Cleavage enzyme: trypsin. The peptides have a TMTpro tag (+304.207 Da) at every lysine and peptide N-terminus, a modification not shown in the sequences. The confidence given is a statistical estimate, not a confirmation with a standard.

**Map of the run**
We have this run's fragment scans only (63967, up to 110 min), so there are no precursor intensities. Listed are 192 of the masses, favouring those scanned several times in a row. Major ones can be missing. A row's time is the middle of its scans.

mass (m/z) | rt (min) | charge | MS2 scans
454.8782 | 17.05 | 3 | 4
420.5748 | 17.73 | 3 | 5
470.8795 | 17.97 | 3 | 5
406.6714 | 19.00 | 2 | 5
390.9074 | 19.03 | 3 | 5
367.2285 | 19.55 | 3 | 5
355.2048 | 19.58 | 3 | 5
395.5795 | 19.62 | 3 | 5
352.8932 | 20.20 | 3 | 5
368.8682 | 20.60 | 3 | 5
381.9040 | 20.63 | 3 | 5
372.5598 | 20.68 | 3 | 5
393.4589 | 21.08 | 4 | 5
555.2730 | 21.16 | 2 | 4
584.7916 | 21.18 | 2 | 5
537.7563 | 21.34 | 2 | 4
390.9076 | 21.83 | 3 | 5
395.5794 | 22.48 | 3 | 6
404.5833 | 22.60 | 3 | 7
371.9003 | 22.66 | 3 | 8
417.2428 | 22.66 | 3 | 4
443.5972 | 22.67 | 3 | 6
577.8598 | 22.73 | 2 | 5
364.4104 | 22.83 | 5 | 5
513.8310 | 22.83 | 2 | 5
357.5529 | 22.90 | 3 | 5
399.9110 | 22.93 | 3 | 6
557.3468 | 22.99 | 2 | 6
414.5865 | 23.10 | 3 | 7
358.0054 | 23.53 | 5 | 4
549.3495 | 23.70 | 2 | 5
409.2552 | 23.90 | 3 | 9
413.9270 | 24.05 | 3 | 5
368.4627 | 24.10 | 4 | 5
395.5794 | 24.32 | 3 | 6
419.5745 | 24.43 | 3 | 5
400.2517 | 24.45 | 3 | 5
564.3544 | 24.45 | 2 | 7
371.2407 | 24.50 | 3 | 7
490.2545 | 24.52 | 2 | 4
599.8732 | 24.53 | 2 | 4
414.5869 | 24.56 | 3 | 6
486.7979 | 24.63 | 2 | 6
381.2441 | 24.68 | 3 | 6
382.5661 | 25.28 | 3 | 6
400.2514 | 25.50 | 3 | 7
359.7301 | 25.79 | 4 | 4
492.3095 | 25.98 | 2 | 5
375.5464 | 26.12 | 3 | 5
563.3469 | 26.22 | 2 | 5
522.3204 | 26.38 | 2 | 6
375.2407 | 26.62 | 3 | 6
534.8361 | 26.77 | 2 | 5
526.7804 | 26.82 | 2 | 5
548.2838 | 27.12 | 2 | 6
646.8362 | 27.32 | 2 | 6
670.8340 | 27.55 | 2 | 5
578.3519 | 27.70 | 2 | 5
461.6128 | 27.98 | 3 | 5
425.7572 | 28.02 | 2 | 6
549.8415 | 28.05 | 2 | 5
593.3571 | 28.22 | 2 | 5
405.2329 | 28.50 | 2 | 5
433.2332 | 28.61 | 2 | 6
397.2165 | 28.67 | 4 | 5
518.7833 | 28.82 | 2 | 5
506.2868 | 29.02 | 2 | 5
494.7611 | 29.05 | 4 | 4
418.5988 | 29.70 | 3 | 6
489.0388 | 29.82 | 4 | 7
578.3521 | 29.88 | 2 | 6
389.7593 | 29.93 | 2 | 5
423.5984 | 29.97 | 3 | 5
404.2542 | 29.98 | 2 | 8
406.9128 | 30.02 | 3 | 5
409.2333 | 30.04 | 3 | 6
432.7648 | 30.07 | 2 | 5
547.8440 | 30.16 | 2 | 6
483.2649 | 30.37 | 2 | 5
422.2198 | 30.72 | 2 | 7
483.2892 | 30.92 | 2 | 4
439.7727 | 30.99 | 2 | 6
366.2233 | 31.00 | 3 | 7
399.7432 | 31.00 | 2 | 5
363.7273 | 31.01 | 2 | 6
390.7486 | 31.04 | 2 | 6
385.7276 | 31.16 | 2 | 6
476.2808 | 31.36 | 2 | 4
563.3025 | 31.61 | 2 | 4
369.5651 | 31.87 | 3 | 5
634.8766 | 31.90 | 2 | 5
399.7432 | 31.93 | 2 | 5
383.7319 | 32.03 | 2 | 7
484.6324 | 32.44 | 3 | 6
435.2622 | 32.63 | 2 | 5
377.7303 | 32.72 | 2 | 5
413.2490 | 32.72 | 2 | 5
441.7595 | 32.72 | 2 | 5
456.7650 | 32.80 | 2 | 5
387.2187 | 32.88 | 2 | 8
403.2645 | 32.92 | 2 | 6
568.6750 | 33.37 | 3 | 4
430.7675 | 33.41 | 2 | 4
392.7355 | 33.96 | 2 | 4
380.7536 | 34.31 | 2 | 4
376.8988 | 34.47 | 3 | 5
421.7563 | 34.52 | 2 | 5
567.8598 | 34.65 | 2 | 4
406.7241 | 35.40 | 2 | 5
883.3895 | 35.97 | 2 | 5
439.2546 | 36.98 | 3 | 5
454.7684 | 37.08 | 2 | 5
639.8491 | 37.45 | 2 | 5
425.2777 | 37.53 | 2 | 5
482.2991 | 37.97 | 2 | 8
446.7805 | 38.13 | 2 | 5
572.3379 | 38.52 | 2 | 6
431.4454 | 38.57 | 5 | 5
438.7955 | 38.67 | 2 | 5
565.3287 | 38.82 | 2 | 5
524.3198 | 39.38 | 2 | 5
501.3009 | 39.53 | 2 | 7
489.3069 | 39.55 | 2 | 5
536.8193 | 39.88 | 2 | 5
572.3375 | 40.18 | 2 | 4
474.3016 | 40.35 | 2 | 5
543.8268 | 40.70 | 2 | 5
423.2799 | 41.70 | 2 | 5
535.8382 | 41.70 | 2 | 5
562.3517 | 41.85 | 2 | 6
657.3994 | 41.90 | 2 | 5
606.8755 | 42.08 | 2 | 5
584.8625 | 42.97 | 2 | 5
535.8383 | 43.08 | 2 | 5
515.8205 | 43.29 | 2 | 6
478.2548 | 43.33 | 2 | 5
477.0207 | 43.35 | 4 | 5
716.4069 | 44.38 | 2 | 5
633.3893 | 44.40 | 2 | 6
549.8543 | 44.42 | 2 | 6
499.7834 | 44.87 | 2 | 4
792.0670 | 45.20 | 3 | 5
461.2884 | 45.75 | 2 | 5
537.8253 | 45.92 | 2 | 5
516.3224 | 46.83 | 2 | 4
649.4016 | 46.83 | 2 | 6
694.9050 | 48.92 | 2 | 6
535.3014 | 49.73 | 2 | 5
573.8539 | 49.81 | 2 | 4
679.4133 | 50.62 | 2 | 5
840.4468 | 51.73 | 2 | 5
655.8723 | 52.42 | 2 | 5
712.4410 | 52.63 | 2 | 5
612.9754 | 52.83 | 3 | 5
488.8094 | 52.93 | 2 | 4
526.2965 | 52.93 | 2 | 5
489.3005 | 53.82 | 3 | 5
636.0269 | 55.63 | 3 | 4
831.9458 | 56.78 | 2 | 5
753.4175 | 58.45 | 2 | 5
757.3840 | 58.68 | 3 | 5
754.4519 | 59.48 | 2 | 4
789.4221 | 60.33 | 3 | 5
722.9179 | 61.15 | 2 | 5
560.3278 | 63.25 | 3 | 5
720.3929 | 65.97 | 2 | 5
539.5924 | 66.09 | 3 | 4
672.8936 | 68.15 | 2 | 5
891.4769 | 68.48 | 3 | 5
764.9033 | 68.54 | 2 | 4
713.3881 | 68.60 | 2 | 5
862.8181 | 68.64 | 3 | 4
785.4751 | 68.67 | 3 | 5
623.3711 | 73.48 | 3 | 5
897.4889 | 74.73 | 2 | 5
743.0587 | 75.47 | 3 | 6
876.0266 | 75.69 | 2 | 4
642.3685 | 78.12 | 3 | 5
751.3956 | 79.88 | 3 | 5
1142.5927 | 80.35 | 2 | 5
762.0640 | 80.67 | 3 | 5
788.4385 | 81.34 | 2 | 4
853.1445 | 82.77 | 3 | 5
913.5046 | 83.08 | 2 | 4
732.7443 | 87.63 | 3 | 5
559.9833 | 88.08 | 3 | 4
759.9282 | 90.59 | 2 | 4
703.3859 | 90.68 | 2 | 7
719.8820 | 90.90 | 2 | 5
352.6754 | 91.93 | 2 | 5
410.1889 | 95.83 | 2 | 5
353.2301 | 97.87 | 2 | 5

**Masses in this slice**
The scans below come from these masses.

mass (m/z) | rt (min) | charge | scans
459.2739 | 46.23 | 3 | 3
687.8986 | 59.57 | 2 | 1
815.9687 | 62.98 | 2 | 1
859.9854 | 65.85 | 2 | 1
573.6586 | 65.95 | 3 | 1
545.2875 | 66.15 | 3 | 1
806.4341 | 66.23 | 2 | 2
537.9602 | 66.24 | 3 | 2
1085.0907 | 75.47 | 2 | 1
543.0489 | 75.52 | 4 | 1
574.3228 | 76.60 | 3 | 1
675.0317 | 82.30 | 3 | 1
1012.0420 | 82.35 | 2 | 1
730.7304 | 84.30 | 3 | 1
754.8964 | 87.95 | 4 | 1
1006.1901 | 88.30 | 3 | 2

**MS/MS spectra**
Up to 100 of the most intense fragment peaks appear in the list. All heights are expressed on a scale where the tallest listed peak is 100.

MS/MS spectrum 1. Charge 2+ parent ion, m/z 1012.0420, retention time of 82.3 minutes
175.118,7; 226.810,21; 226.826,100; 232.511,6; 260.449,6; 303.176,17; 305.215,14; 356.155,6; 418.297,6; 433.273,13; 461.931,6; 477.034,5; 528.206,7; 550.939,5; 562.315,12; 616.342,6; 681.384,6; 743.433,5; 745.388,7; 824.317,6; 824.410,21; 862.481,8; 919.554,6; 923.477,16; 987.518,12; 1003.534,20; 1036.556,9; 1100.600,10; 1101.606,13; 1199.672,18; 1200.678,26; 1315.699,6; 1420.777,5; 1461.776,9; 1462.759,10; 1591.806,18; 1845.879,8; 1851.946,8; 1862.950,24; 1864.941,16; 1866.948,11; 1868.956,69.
Assigned peaks:
175.12 y1 +R
303.18 y2 +Q
616.34 y5 +ALE
987.52 y9
1100.60 y10 +I
1199.67 y11 +V
1461.78 y13 +FD
433.27 b1 +Q
562.32 b2 +E
824.41 b4 +FD
923.48 b5 +V
1036.56 b6 +I
681.38 a3
1003.53 parent-NH3 2+
305.22 intact tag
1101.61 y10 iso1
1200.68 y11 iso1
ID: QEFDVIGTVNALEQR
Est. probability: 99%

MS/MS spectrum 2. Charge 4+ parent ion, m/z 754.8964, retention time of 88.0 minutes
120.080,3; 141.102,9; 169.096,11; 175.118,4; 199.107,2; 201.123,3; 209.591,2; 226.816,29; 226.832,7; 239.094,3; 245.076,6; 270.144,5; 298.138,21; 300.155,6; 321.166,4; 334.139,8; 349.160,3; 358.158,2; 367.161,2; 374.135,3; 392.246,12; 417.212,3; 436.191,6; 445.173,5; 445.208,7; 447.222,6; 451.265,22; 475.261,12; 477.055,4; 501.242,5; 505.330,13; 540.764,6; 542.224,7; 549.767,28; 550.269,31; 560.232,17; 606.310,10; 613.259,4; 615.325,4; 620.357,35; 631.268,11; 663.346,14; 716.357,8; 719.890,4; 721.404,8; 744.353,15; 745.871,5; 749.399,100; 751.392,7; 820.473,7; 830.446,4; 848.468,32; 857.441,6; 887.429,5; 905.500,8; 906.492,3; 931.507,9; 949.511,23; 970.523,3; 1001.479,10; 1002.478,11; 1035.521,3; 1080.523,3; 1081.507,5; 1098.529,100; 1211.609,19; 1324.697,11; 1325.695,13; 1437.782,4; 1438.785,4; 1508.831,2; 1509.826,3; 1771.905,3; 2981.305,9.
Assigned peaks:
175.12 y1 +R
451.27 y3 +YL
663.35 y5 +PD
887.43 y7 +HS
1001.48 y9 +GG
501.24 y9 2+
1098.53 y10 +P
549.77 y10 2+
1211.61 y11 +L
606.31 y11 2+
1324.70 y12 +L
1437.78 y13 +L
1508.83 y14 +A
392.25 b1 +S
505.33 b2 +I
620.36 b3 +D
749.40 b4 +E
848.47 b5 +V
949.51 b6 +T
1080.52 y10-H2O
1081.51 y10-NH3
540.76 y10-H2O 2+
830.45 b5-H2O
931.51 b6-H2O
721.40 a4
820.47 a5
141.10 internal PA-CO
169.10 internal PA
199.11 internal TP
201.12 internal VT
245.08 internal DE
270.14 internal TPA
298.14 internal PAE
300.16 internal DAL
334.14 internal FDA
349.16 internal PGGH
358.16 internal IDE
436.19 internal PGGHS
445.21 internal PAEF
447.22 internal FDAL
560.23 internal PAEFD
631.27 internal PAEFDA
120.08 F immonium
550.27 y10 2+ iso1
1002.48 y9 iso1
1325.70 y12 iso1
1438.79 y13 iso1
1509.83 y14 iso1
ID: SIDEVTPAEFDALLLPGGHSPDYLR
Est. probability: 99%

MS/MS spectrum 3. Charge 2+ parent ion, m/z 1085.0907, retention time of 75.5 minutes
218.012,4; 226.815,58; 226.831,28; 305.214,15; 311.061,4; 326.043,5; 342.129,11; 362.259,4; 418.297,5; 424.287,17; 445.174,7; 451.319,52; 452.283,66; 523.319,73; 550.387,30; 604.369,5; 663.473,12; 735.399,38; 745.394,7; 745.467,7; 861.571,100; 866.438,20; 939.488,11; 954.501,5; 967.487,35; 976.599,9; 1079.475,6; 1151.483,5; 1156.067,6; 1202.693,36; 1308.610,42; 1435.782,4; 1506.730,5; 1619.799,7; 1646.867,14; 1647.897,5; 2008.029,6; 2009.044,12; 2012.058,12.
Assigned peaks:
451.32 y1 +K
550.39 y2 +V
663.47 y3 +I
861.57 y5 +PT
976.60 y6 +D
1202.69 y8 +PE
1646.87 y12
452.28 b1 +F
523.32 b2 +A
735.40 b4 +PD
866.44 b5 +M
967.49 b6 +T
1308.61 b9 +PED
1619.80 b12 +PTI
424.29 a1
939.49 a6
342.13 internal PED
445.17 internal PDMT
305.21 intact tag
ID: FAPDMTPEDPTIVK
Est. probability: 99%

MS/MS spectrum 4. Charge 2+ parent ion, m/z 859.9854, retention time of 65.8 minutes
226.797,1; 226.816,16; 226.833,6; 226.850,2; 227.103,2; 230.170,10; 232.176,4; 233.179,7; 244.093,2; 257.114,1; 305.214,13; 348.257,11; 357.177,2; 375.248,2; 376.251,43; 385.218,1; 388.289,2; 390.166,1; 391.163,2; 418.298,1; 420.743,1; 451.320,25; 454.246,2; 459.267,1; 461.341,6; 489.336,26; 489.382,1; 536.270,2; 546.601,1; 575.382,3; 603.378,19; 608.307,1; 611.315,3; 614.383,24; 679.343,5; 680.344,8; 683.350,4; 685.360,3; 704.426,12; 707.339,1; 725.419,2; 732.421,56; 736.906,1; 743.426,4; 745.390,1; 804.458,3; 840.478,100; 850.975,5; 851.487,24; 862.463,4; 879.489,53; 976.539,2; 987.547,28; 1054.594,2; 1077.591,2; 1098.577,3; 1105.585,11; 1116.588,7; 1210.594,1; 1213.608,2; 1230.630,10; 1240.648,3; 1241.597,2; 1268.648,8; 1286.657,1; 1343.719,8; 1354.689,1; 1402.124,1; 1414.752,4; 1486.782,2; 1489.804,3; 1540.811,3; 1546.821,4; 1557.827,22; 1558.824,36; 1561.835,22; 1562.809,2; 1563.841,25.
Assigned peaks:
451.32 y1 +K
614.38 y2 +Y
743.43 y3 +E
840.48 y4 +P
420.74 y4 2+
987.55 y5 +F
1116.59 y6 +E
1230.63 y7 +N
1343.72 y8 +I
376.25 b1 +A
489.34 b2 +I
603.38 b3 +N
732.42 b4 +E
879.49 b5 +F
976.54 b6 +P
1105.59 b7 +E
1268.65 b8 +Y
725.42 y3-H2O
1098.58 y6-H2O
1213.61 y7-NH3
862.46 b5-NH3
348.26 a1
461.34 a2
575.38 a3
704.43 a4
1077.59 a7
1240.65 a8
850.98 parent-H2O 2+
227.10 internal PE
244.09 internal NE
357.18 internal INE
390.17 internal PEY
391.16 internal NEF
305.21 intact tag
ID: AINEFPEYK
Est. probability: 99%

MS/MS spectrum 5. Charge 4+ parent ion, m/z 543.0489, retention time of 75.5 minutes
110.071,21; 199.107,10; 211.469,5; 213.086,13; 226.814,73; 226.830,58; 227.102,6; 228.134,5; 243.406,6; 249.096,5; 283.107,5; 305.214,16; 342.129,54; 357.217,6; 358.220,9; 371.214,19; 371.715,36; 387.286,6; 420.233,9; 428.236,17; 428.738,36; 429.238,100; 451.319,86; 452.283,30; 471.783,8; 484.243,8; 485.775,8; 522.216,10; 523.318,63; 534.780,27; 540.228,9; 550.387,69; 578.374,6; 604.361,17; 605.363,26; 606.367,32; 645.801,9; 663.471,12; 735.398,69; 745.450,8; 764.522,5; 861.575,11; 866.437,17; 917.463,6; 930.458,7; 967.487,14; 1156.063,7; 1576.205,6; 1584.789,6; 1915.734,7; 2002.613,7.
Same neutral mass as scan 3, in a different charge state and at about the same time. Shared peaks include scan 3's b2, b4, b5, b6, y1, y2, y3 and y5.
Assigned peaks:
451.32 y1 +K
550.39 y2 +V
663.47 y3 +I
764.52 y4 +T
861.58 y5 +P
452.28 b1 +F
523.32 b2 +A
735.40 b4 +PD
866.44 b5 +M
967.49 b6 +T
342.13 internal PED
540.23 internal PEDPT
305.21 intact tag
ID: FAPDMTPEDPTIVK
Est. probability: 99%

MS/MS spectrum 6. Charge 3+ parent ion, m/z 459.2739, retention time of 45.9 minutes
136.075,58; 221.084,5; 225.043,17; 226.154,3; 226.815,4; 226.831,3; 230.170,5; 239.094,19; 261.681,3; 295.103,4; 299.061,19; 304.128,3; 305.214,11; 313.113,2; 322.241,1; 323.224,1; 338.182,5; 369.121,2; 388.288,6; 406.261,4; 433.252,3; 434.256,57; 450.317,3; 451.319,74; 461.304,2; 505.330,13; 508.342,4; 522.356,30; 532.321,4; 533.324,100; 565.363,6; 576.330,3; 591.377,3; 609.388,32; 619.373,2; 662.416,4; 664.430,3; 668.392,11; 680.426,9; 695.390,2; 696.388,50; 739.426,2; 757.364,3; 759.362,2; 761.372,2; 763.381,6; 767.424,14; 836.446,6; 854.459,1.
Assigned peaks:
451.32 y1 +K
522.36 y2 +A
261.68 y2 2+
609.39 y3 +S
680.43 y4 +A
434.26 b1 +E
533.32 b2 +V
696.39 b3 +Y
767.42 b4 +A
854.46 b5 +S
591.38 y3-H2O
662.42 y4-H2O
836.45 b5-H2O
406.26 a1
505.33 a2
668.39 a3
739.43 a4
136.08 Y immonium
305.21 intact tag
ID: EVYASAK
Est. probability: 85%
Not ruled out: something unlisted 15%

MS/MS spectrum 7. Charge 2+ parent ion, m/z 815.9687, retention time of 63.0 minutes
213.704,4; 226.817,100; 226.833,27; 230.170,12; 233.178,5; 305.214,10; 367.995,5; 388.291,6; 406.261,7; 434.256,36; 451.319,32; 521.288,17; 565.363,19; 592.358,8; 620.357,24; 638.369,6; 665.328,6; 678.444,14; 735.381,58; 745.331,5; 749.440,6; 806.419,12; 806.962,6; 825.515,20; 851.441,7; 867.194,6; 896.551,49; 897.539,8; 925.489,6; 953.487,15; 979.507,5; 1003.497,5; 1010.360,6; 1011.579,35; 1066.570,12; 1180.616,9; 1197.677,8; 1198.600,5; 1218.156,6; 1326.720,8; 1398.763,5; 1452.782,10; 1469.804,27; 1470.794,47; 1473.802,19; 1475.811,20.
Assigned peaks:
451.32 y1 +K
565.36 y2 +N
678.44 y3 +L
825.52 y4 +F
896.55 y5 +A
1011.58 y6 +N[+0.9840]
1197.68 y8 +SV
434.26 b1 +E
521.29 b2 +S
620.36 b3 +V
735.38 b4 +N[+0.9840]
806.42 b5 +A
953.49 b6 +F
1066.57 b7 +L
1180.62 b8 +N
406.26 a1
592.36 a3
925.49 a6
806.96 parent-H2O 2+
305.21 intact tag
ID: ESVN[+0.9840]AFLNK
Est. probability: 99%

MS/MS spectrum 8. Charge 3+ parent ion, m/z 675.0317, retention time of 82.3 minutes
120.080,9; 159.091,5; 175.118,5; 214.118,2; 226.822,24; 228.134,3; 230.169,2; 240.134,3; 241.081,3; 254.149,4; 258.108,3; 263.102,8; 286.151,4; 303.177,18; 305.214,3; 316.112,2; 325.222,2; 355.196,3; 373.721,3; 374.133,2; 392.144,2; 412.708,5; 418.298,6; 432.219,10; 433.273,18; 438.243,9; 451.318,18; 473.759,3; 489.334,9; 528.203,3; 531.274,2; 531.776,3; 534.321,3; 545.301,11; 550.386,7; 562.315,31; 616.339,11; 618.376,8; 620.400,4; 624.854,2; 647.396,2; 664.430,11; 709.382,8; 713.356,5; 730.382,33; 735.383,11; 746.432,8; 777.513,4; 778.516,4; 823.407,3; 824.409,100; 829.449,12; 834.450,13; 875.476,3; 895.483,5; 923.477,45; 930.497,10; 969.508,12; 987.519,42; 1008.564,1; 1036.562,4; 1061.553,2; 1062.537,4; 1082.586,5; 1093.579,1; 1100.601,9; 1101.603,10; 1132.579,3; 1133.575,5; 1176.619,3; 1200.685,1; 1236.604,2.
The same neutral mass as scan 1, in a different charge state and at about the same time. Shared peaks include scan 1's b4, b5, b6, y1, y2, y5, y9 and y10.
Assigned peaks:
175.12 y1 +R
303.18 y2 +Q
432.22 y3 +E
545.30 y4 +L
616.34 y5 +A
730.38 y6 +N
829.45 y7 +V
930.50 y8 +T
987.52 y9 +G
1100.60 y10 +I
433.27 b1 +Q
562.32 b2 +E
709.38 b3 +F
824.41 b4 +D
923.48 b5 +V
1036.56 b6 +I
1093.58 b7 +G
286.15 y2-NH3
713.36 y6-NH3
969.51 y9-H2O
1082.59 y10-H2O
1176.62 b8-H2O
534.32 a2
895.48 a5
1008.56 a6
214.12 internal VN
258.11 internal EQ
263.10 internal FD
374.13 internal EFD-H2O
392.14 internal EFD
120.08 F immonium
305.21 intact tag
1101.60 y10 iso1
ID: QEFDVIGTVNALEQR
Est. probability: 99%

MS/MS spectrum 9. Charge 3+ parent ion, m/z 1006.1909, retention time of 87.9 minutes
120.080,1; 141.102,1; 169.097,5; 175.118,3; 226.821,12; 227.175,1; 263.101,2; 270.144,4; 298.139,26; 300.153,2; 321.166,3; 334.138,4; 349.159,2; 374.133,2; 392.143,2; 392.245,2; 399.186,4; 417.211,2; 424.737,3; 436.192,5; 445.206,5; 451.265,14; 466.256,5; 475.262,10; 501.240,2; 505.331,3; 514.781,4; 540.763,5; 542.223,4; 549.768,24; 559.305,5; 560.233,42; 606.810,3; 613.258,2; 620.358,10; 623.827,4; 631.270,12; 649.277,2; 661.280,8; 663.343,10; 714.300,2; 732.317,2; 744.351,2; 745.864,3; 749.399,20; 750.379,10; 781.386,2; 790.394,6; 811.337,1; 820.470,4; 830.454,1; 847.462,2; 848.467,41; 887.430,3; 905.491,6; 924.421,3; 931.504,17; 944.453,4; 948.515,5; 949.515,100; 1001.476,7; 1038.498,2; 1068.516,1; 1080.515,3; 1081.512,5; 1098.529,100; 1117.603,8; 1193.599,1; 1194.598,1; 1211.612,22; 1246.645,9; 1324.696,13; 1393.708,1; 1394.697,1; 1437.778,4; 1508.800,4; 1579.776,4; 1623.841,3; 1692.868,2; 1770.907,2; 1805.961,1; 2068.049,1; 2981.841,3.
The same neutral mass as scan 2, at another charge and at about the same time. Shared peaks include that scan's y9, y9 2+, y10, y10 2+, y11, y12, y13 and y14.
Assigned peaks:
175.12 y1 +R
451.27 y3 +YL
663.34 y5 +PD
750.38 y6 +S
887.43 y7 +H
944.45 y8 +G
1001.48 y9 +G
501.24 y9 2+
1098.53 y10 +P
549.77 y10 2+
1211.61 y11 +L
1324.70 y12 +L
1437.78 y13 +L
1508.80 y14 +A
1623.84 y15 +D
1770.91 y16 +F
2068.05 y19 +PAE
392.25 b1 +S
505.33 b2 +I
620.36 b3 +D
749.40 b4 +E
848.47 b5 +V
949.52 b6 +T
1117.60 b8 +PA
1246.65 b9 +E
1393.71 b10 +F
1579.78 b12 +DA
1692.87 b13 +L
1805.96 b14 +L
1080.52 y10-H2O
1081.51 y10-NH3
540.76 y10-H2O 2+
1193.60 y11-H2O
1194.60 y11-NH3
830.45 b5-H2O
931.50 b6-H2O
820.47 a5
141.10 internal PA-CO
169.10 internal PA
227.18 internal LL
263.10 internal FD
270.14 internal TPA
298.14 internal PAE
300.15 internal DAL
334.14 internal FDA
349.16 internal PGGH
374.13 internal EFD-H2O
392.14 internal EFD
399.19 internal TPAE
436.19 internal PGGHS
445.21 internal PAEF
560.23 internal PAEFD
631.27 internal PAEFDA
120.08 F immonium
ID: SIDEVTPAEFDALLLPGGHSPDYLR
Est. probability: 99%

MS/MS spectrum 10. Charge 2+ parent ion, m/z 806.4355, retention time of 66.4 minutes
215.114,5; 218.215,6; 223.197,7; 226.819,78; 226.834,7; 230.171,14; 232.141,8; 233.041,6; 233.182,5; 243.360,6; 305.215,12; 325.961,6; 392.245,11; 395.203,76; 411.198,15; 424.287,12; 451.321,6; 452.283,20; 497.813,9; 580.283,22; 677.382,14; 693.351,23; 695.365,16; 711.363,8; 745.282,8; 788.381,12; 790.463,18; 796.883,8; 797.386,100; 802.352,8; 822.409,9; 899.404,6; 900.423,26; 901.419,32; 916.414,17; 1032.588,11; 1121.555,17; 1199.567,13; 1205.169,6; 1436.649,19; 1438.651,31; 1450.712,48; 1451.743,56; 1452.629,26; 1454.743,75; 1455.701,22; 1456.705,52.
Assigned peaks:
580.28 y4
822.41 y6 +LE
1121.56 y9 +GEL
392.25 b1 +S
677.38 b4 +VGE
790.46 b5 +L
1032.59 b7 +LE
305.22 intact tag
ID: SVGELLENQYR
Est. probability: 90%

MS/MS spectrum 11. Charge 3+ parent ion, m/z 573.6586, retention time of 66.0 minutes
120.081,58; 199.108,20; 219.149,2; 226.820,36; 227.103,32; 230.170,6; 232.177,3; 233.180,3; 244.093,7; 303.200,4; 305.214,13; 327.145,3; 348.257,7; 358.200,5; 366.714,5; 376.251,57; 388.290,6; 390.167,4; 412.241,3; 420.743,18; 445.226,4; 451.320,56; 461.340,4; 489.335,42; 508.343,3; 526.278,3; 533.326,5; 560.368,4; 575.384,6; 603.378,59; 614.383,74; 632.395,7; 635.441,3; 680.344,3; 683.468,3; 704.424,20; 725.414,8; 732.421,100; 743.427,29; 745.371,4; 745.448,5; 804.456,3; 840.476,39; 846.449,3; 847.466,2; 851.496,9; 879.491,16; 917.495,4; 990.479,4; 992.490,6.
Same neutral mass as scan 4, at another charge and at about the same time. Shared peaks include scan 4's b3, b4, b5, y1, y2, y3, y4 and y4 2+.
Assigned peaks:
451.32 y1 +K
614.38 y2 +Y
743.43 y3 +E
840.48 y4 +P
420.74 y4 2+
376.25 b1 +A
489.34 b2 +I
603.38 b3 +N
732.42 b4 +E
879.49 b5 +F
725.41 y3-H2O
348.26 a1
461.34 a2
575.38 a3
704.42 a4
851.50 a5
199.11 internal PE-CO
227.10 internal PE
244.09 internal NE
390.17 internal PEY
120.08 F immonium
305.21 intact tag
ID: AINEFPEYK
Est. probability: 99%

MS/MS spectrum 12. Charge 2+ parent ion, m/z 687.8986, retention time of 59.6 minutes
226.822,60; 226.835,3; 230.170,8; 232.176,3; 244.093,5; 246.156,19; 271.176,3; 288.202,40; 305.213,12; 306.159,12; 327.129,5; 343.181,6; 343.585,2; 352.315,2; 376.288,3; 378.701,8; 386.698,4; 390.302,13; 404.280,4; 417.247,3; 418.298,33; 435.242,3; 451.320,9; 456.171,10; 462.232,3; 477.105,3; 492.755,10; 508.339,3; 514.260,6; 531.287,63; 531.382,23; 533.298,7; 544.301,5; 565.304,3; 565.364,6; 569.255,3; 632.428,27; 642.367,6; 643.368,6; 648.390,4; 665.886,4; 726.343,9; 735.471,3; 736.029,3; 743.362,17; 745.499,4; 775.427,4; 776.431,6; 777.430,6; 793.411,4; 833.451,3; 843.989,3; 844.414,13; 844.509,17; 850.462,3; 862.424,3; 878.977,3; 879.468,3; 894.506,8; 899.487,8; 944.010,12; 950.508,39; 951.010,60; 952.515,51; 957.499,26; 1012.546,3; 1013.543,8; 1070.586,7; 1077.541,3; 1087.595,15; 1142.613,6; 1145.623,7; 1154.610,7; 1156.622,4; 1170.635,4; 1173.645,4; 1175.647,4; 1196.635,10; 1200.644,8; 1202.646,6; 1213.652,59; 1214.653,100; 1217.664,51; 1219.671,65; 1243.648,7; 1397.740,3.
Assigned peaks:
288.20 y2 +IR
417.25 y3 +E
531.29 y4 +N
743.36 y6 +PD
844.41 y7 +T
957.50 y8 +I
418.30 b1 +L
531.38 b2 +I
632.43 b3 +T
844.51 b5 +PD
1087.60 b7 +NE
271.18 y2-NH3
514.26 y4-NH3
726.34 y6-NH3
390.30 a1
327.13 internal PDN
456.17 internal PDNE
569.26 internal PDNEI
305.21 intact tag
ID: LITPDNEIR
Est. probability: 99%

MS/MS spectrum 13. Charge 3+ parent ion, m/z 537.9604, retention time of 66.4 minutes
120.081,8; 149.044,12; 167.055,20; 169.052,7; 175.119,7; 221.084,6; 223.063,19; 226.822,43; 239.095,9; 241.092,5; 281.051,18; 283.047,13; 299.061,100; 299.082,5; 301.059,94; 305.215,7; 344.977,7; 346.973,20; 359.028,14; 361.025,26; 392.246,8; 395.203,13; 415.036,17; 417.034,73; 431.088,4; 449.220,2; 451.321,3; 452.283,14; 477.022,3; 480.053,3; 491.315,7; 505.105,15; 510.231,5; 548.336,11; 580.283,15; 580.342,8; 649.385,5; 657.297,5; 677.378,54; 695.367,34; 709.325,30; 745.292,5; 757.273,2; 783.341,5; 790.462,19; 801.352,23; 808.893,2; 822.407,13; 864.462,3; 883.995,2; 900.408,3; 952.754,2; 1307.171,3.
The same neutral mass as scan 10, in a different charge state and at about the same time. The peaks in common include that scan's b1, b4, b5, y4 and y6.
Assigned peaks:
175.12 y1 +R
580.28 y4 +NQY
709.33 y5 +E
822.41 y6 +L
392.25 b1 +S
491.32 b2 +V
548.34 b3 +G
677.38 b4 +E
790.46 b5 +L
649.39 a4
305.22 intact tag
ID: SVGELLENQYR
Est. probability: 99%

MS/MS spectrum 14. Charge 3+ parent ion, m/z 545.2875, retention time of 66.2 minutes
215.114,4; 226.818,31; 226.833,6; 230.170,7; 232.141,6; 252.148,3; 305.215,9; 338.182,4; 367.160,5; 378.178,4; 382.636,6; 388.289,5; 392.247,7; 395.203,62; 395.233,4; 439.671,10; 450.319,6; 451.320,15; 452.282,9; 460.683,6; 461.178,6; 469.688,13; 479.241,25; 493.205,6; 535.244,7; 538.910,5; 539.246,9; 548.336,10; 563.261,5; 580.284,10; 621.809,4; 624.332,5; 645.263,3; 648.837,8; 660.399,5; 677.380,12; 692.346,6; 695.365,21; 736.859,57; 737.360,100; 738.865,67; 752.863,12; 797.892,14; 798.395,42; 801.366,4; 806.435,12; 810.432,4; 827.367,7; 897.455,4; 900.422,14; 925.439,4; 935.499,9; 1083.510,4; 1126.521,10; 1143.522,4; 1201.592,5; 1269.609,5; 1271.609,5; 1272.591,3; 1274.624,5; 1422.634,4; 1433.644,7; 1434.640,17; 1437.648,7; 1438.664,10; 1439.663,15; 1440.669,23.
Assigned peaks:
338.18 y2 +YR
580.28 y4 +NQ
479.24 y7 2+ +LLE[+21.9819]
621.81 y10 2+ +VGE
392.25 b1 +S
548.34 b3 +VG
677.38 b4 +E
563.26 y4-NH3
827.37 y6-NH3
1126.52 y9-NH3
305.22 intact tag
ID: SVGELLENQYR + a sodium ion in place of a proton (+21.982 Da) (site open)
Est. probability: 40%
Not ruled out: something unlisted 60%

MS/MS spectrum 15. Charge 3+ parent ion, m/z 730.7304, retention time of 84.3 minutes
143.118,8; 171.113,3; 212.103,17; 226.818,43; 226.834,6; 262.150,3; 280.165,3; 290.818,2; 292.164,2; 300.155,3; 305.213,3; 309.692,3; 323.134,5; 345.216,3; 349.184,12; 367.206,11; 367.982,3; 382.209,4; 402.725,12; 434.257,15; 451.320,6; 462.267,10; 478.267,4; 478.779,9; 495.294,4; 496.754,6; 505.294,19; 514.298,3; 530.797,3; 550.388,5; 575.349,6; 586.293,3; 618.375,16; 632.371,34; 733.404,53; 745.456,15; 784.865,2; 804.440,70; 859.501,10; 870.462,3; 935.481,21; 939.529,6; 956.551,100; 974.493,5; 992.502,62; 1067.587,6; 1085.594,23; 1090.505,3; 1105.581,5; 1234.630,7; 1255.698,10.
Assigned peaks:
262.15 y2 +SR
349.18 y3 +S
462.27 y4 +I
575.35 y5 +L
632.37 y6 +G
745.46 y7 +I
859.50 y8 +N
956.55 y9 +P
478.78 y9 2+
1085.59 y10 +E
1255.70 y12 +GI
434.26 b1 +E
505.29 b2 +A
618.38 b3 +L
733.40 b4 +D
804.44 b5 +A
935.48 b6 +M
992.50 b7 +G
1105.58 b8 +I
1234.63 b9 +E
939.53 y9-NH3
1067.59 y10-H2O
974.49 b7-H2O
143.12 internal GI-CO
171.11 internal GI
212.10 internal PN
300.16 internal ALD
382.21 internal PNIG
495.29 internal PNIGL
305.21 intact tag
ID: EALDAMGIEPNIGLISSR
Est. probability: 99%

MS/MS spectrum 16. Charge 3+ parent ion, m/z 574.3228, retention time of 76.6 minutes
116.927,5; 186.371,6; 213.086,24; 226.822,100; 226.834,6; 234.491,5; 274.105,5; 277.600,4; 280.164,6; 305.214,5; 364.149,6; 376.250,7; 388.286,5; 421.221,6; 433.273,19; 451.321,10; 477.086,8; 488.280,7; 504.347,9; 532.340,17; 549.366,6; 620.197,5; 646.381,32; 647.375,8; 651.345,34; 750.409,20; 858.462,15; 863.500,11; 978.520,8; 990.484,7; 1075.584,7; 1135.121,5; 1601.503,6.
Assigned peaks:
488.28 y4
651.35 y5 +Y
750.41 y6 +V
863.50 y7 +L
978.52 y8 +D
1075.58 y9 +P
376.25 b1 +A
433.27 b2 +G
532.34 b3 +V
646.38 b4 +N
858.46 b6 +PD
504.35 a3
213.09 internal PD
364.15 internal YQ[+0.9840]A
305.21 intact tag
ID: AGVNPDLVYQ[+0.9840]AIR
Est. probability: 95%

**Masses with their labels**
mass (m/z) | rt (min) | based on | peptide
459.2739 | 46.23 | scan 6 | EVYASAK
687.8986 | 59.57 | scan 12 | LITPDNEIR
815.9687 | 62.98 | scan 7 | ESVN[+0.9840]AFLNK
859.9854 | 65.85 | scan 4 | AINEFPEYK
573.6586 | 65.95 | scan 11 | AINEFPEYK
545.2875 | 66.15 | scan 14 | SVGELLENQYR + a sodium ion in place of a proton (+21.982 Da) (site open) (only a guess)
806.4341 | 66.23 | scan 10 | SVGELLENQYR
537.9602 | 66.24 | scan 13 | SVGELLENQYR
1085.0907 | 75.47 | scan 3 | FAPDMTPEDPTIVK
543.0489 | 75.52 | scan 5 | FAPDMTPEDPTIVK
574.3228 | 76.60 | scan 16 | AGVNPDLVYQ[+0.9840]AIR
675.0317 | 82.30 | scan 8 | QEFDVIGTVNALEQR
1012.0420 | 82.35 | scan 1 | QEFDVIGTVNALEQR
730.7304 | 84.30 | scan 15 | EALDAMGIEPNIGLISSR
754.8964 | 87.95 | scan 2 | SIDEVTPAEFDALLLPGGHSPDYLR
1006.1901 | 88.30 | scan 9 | SIDEVTPAEFDALLLPGGHSPDYLR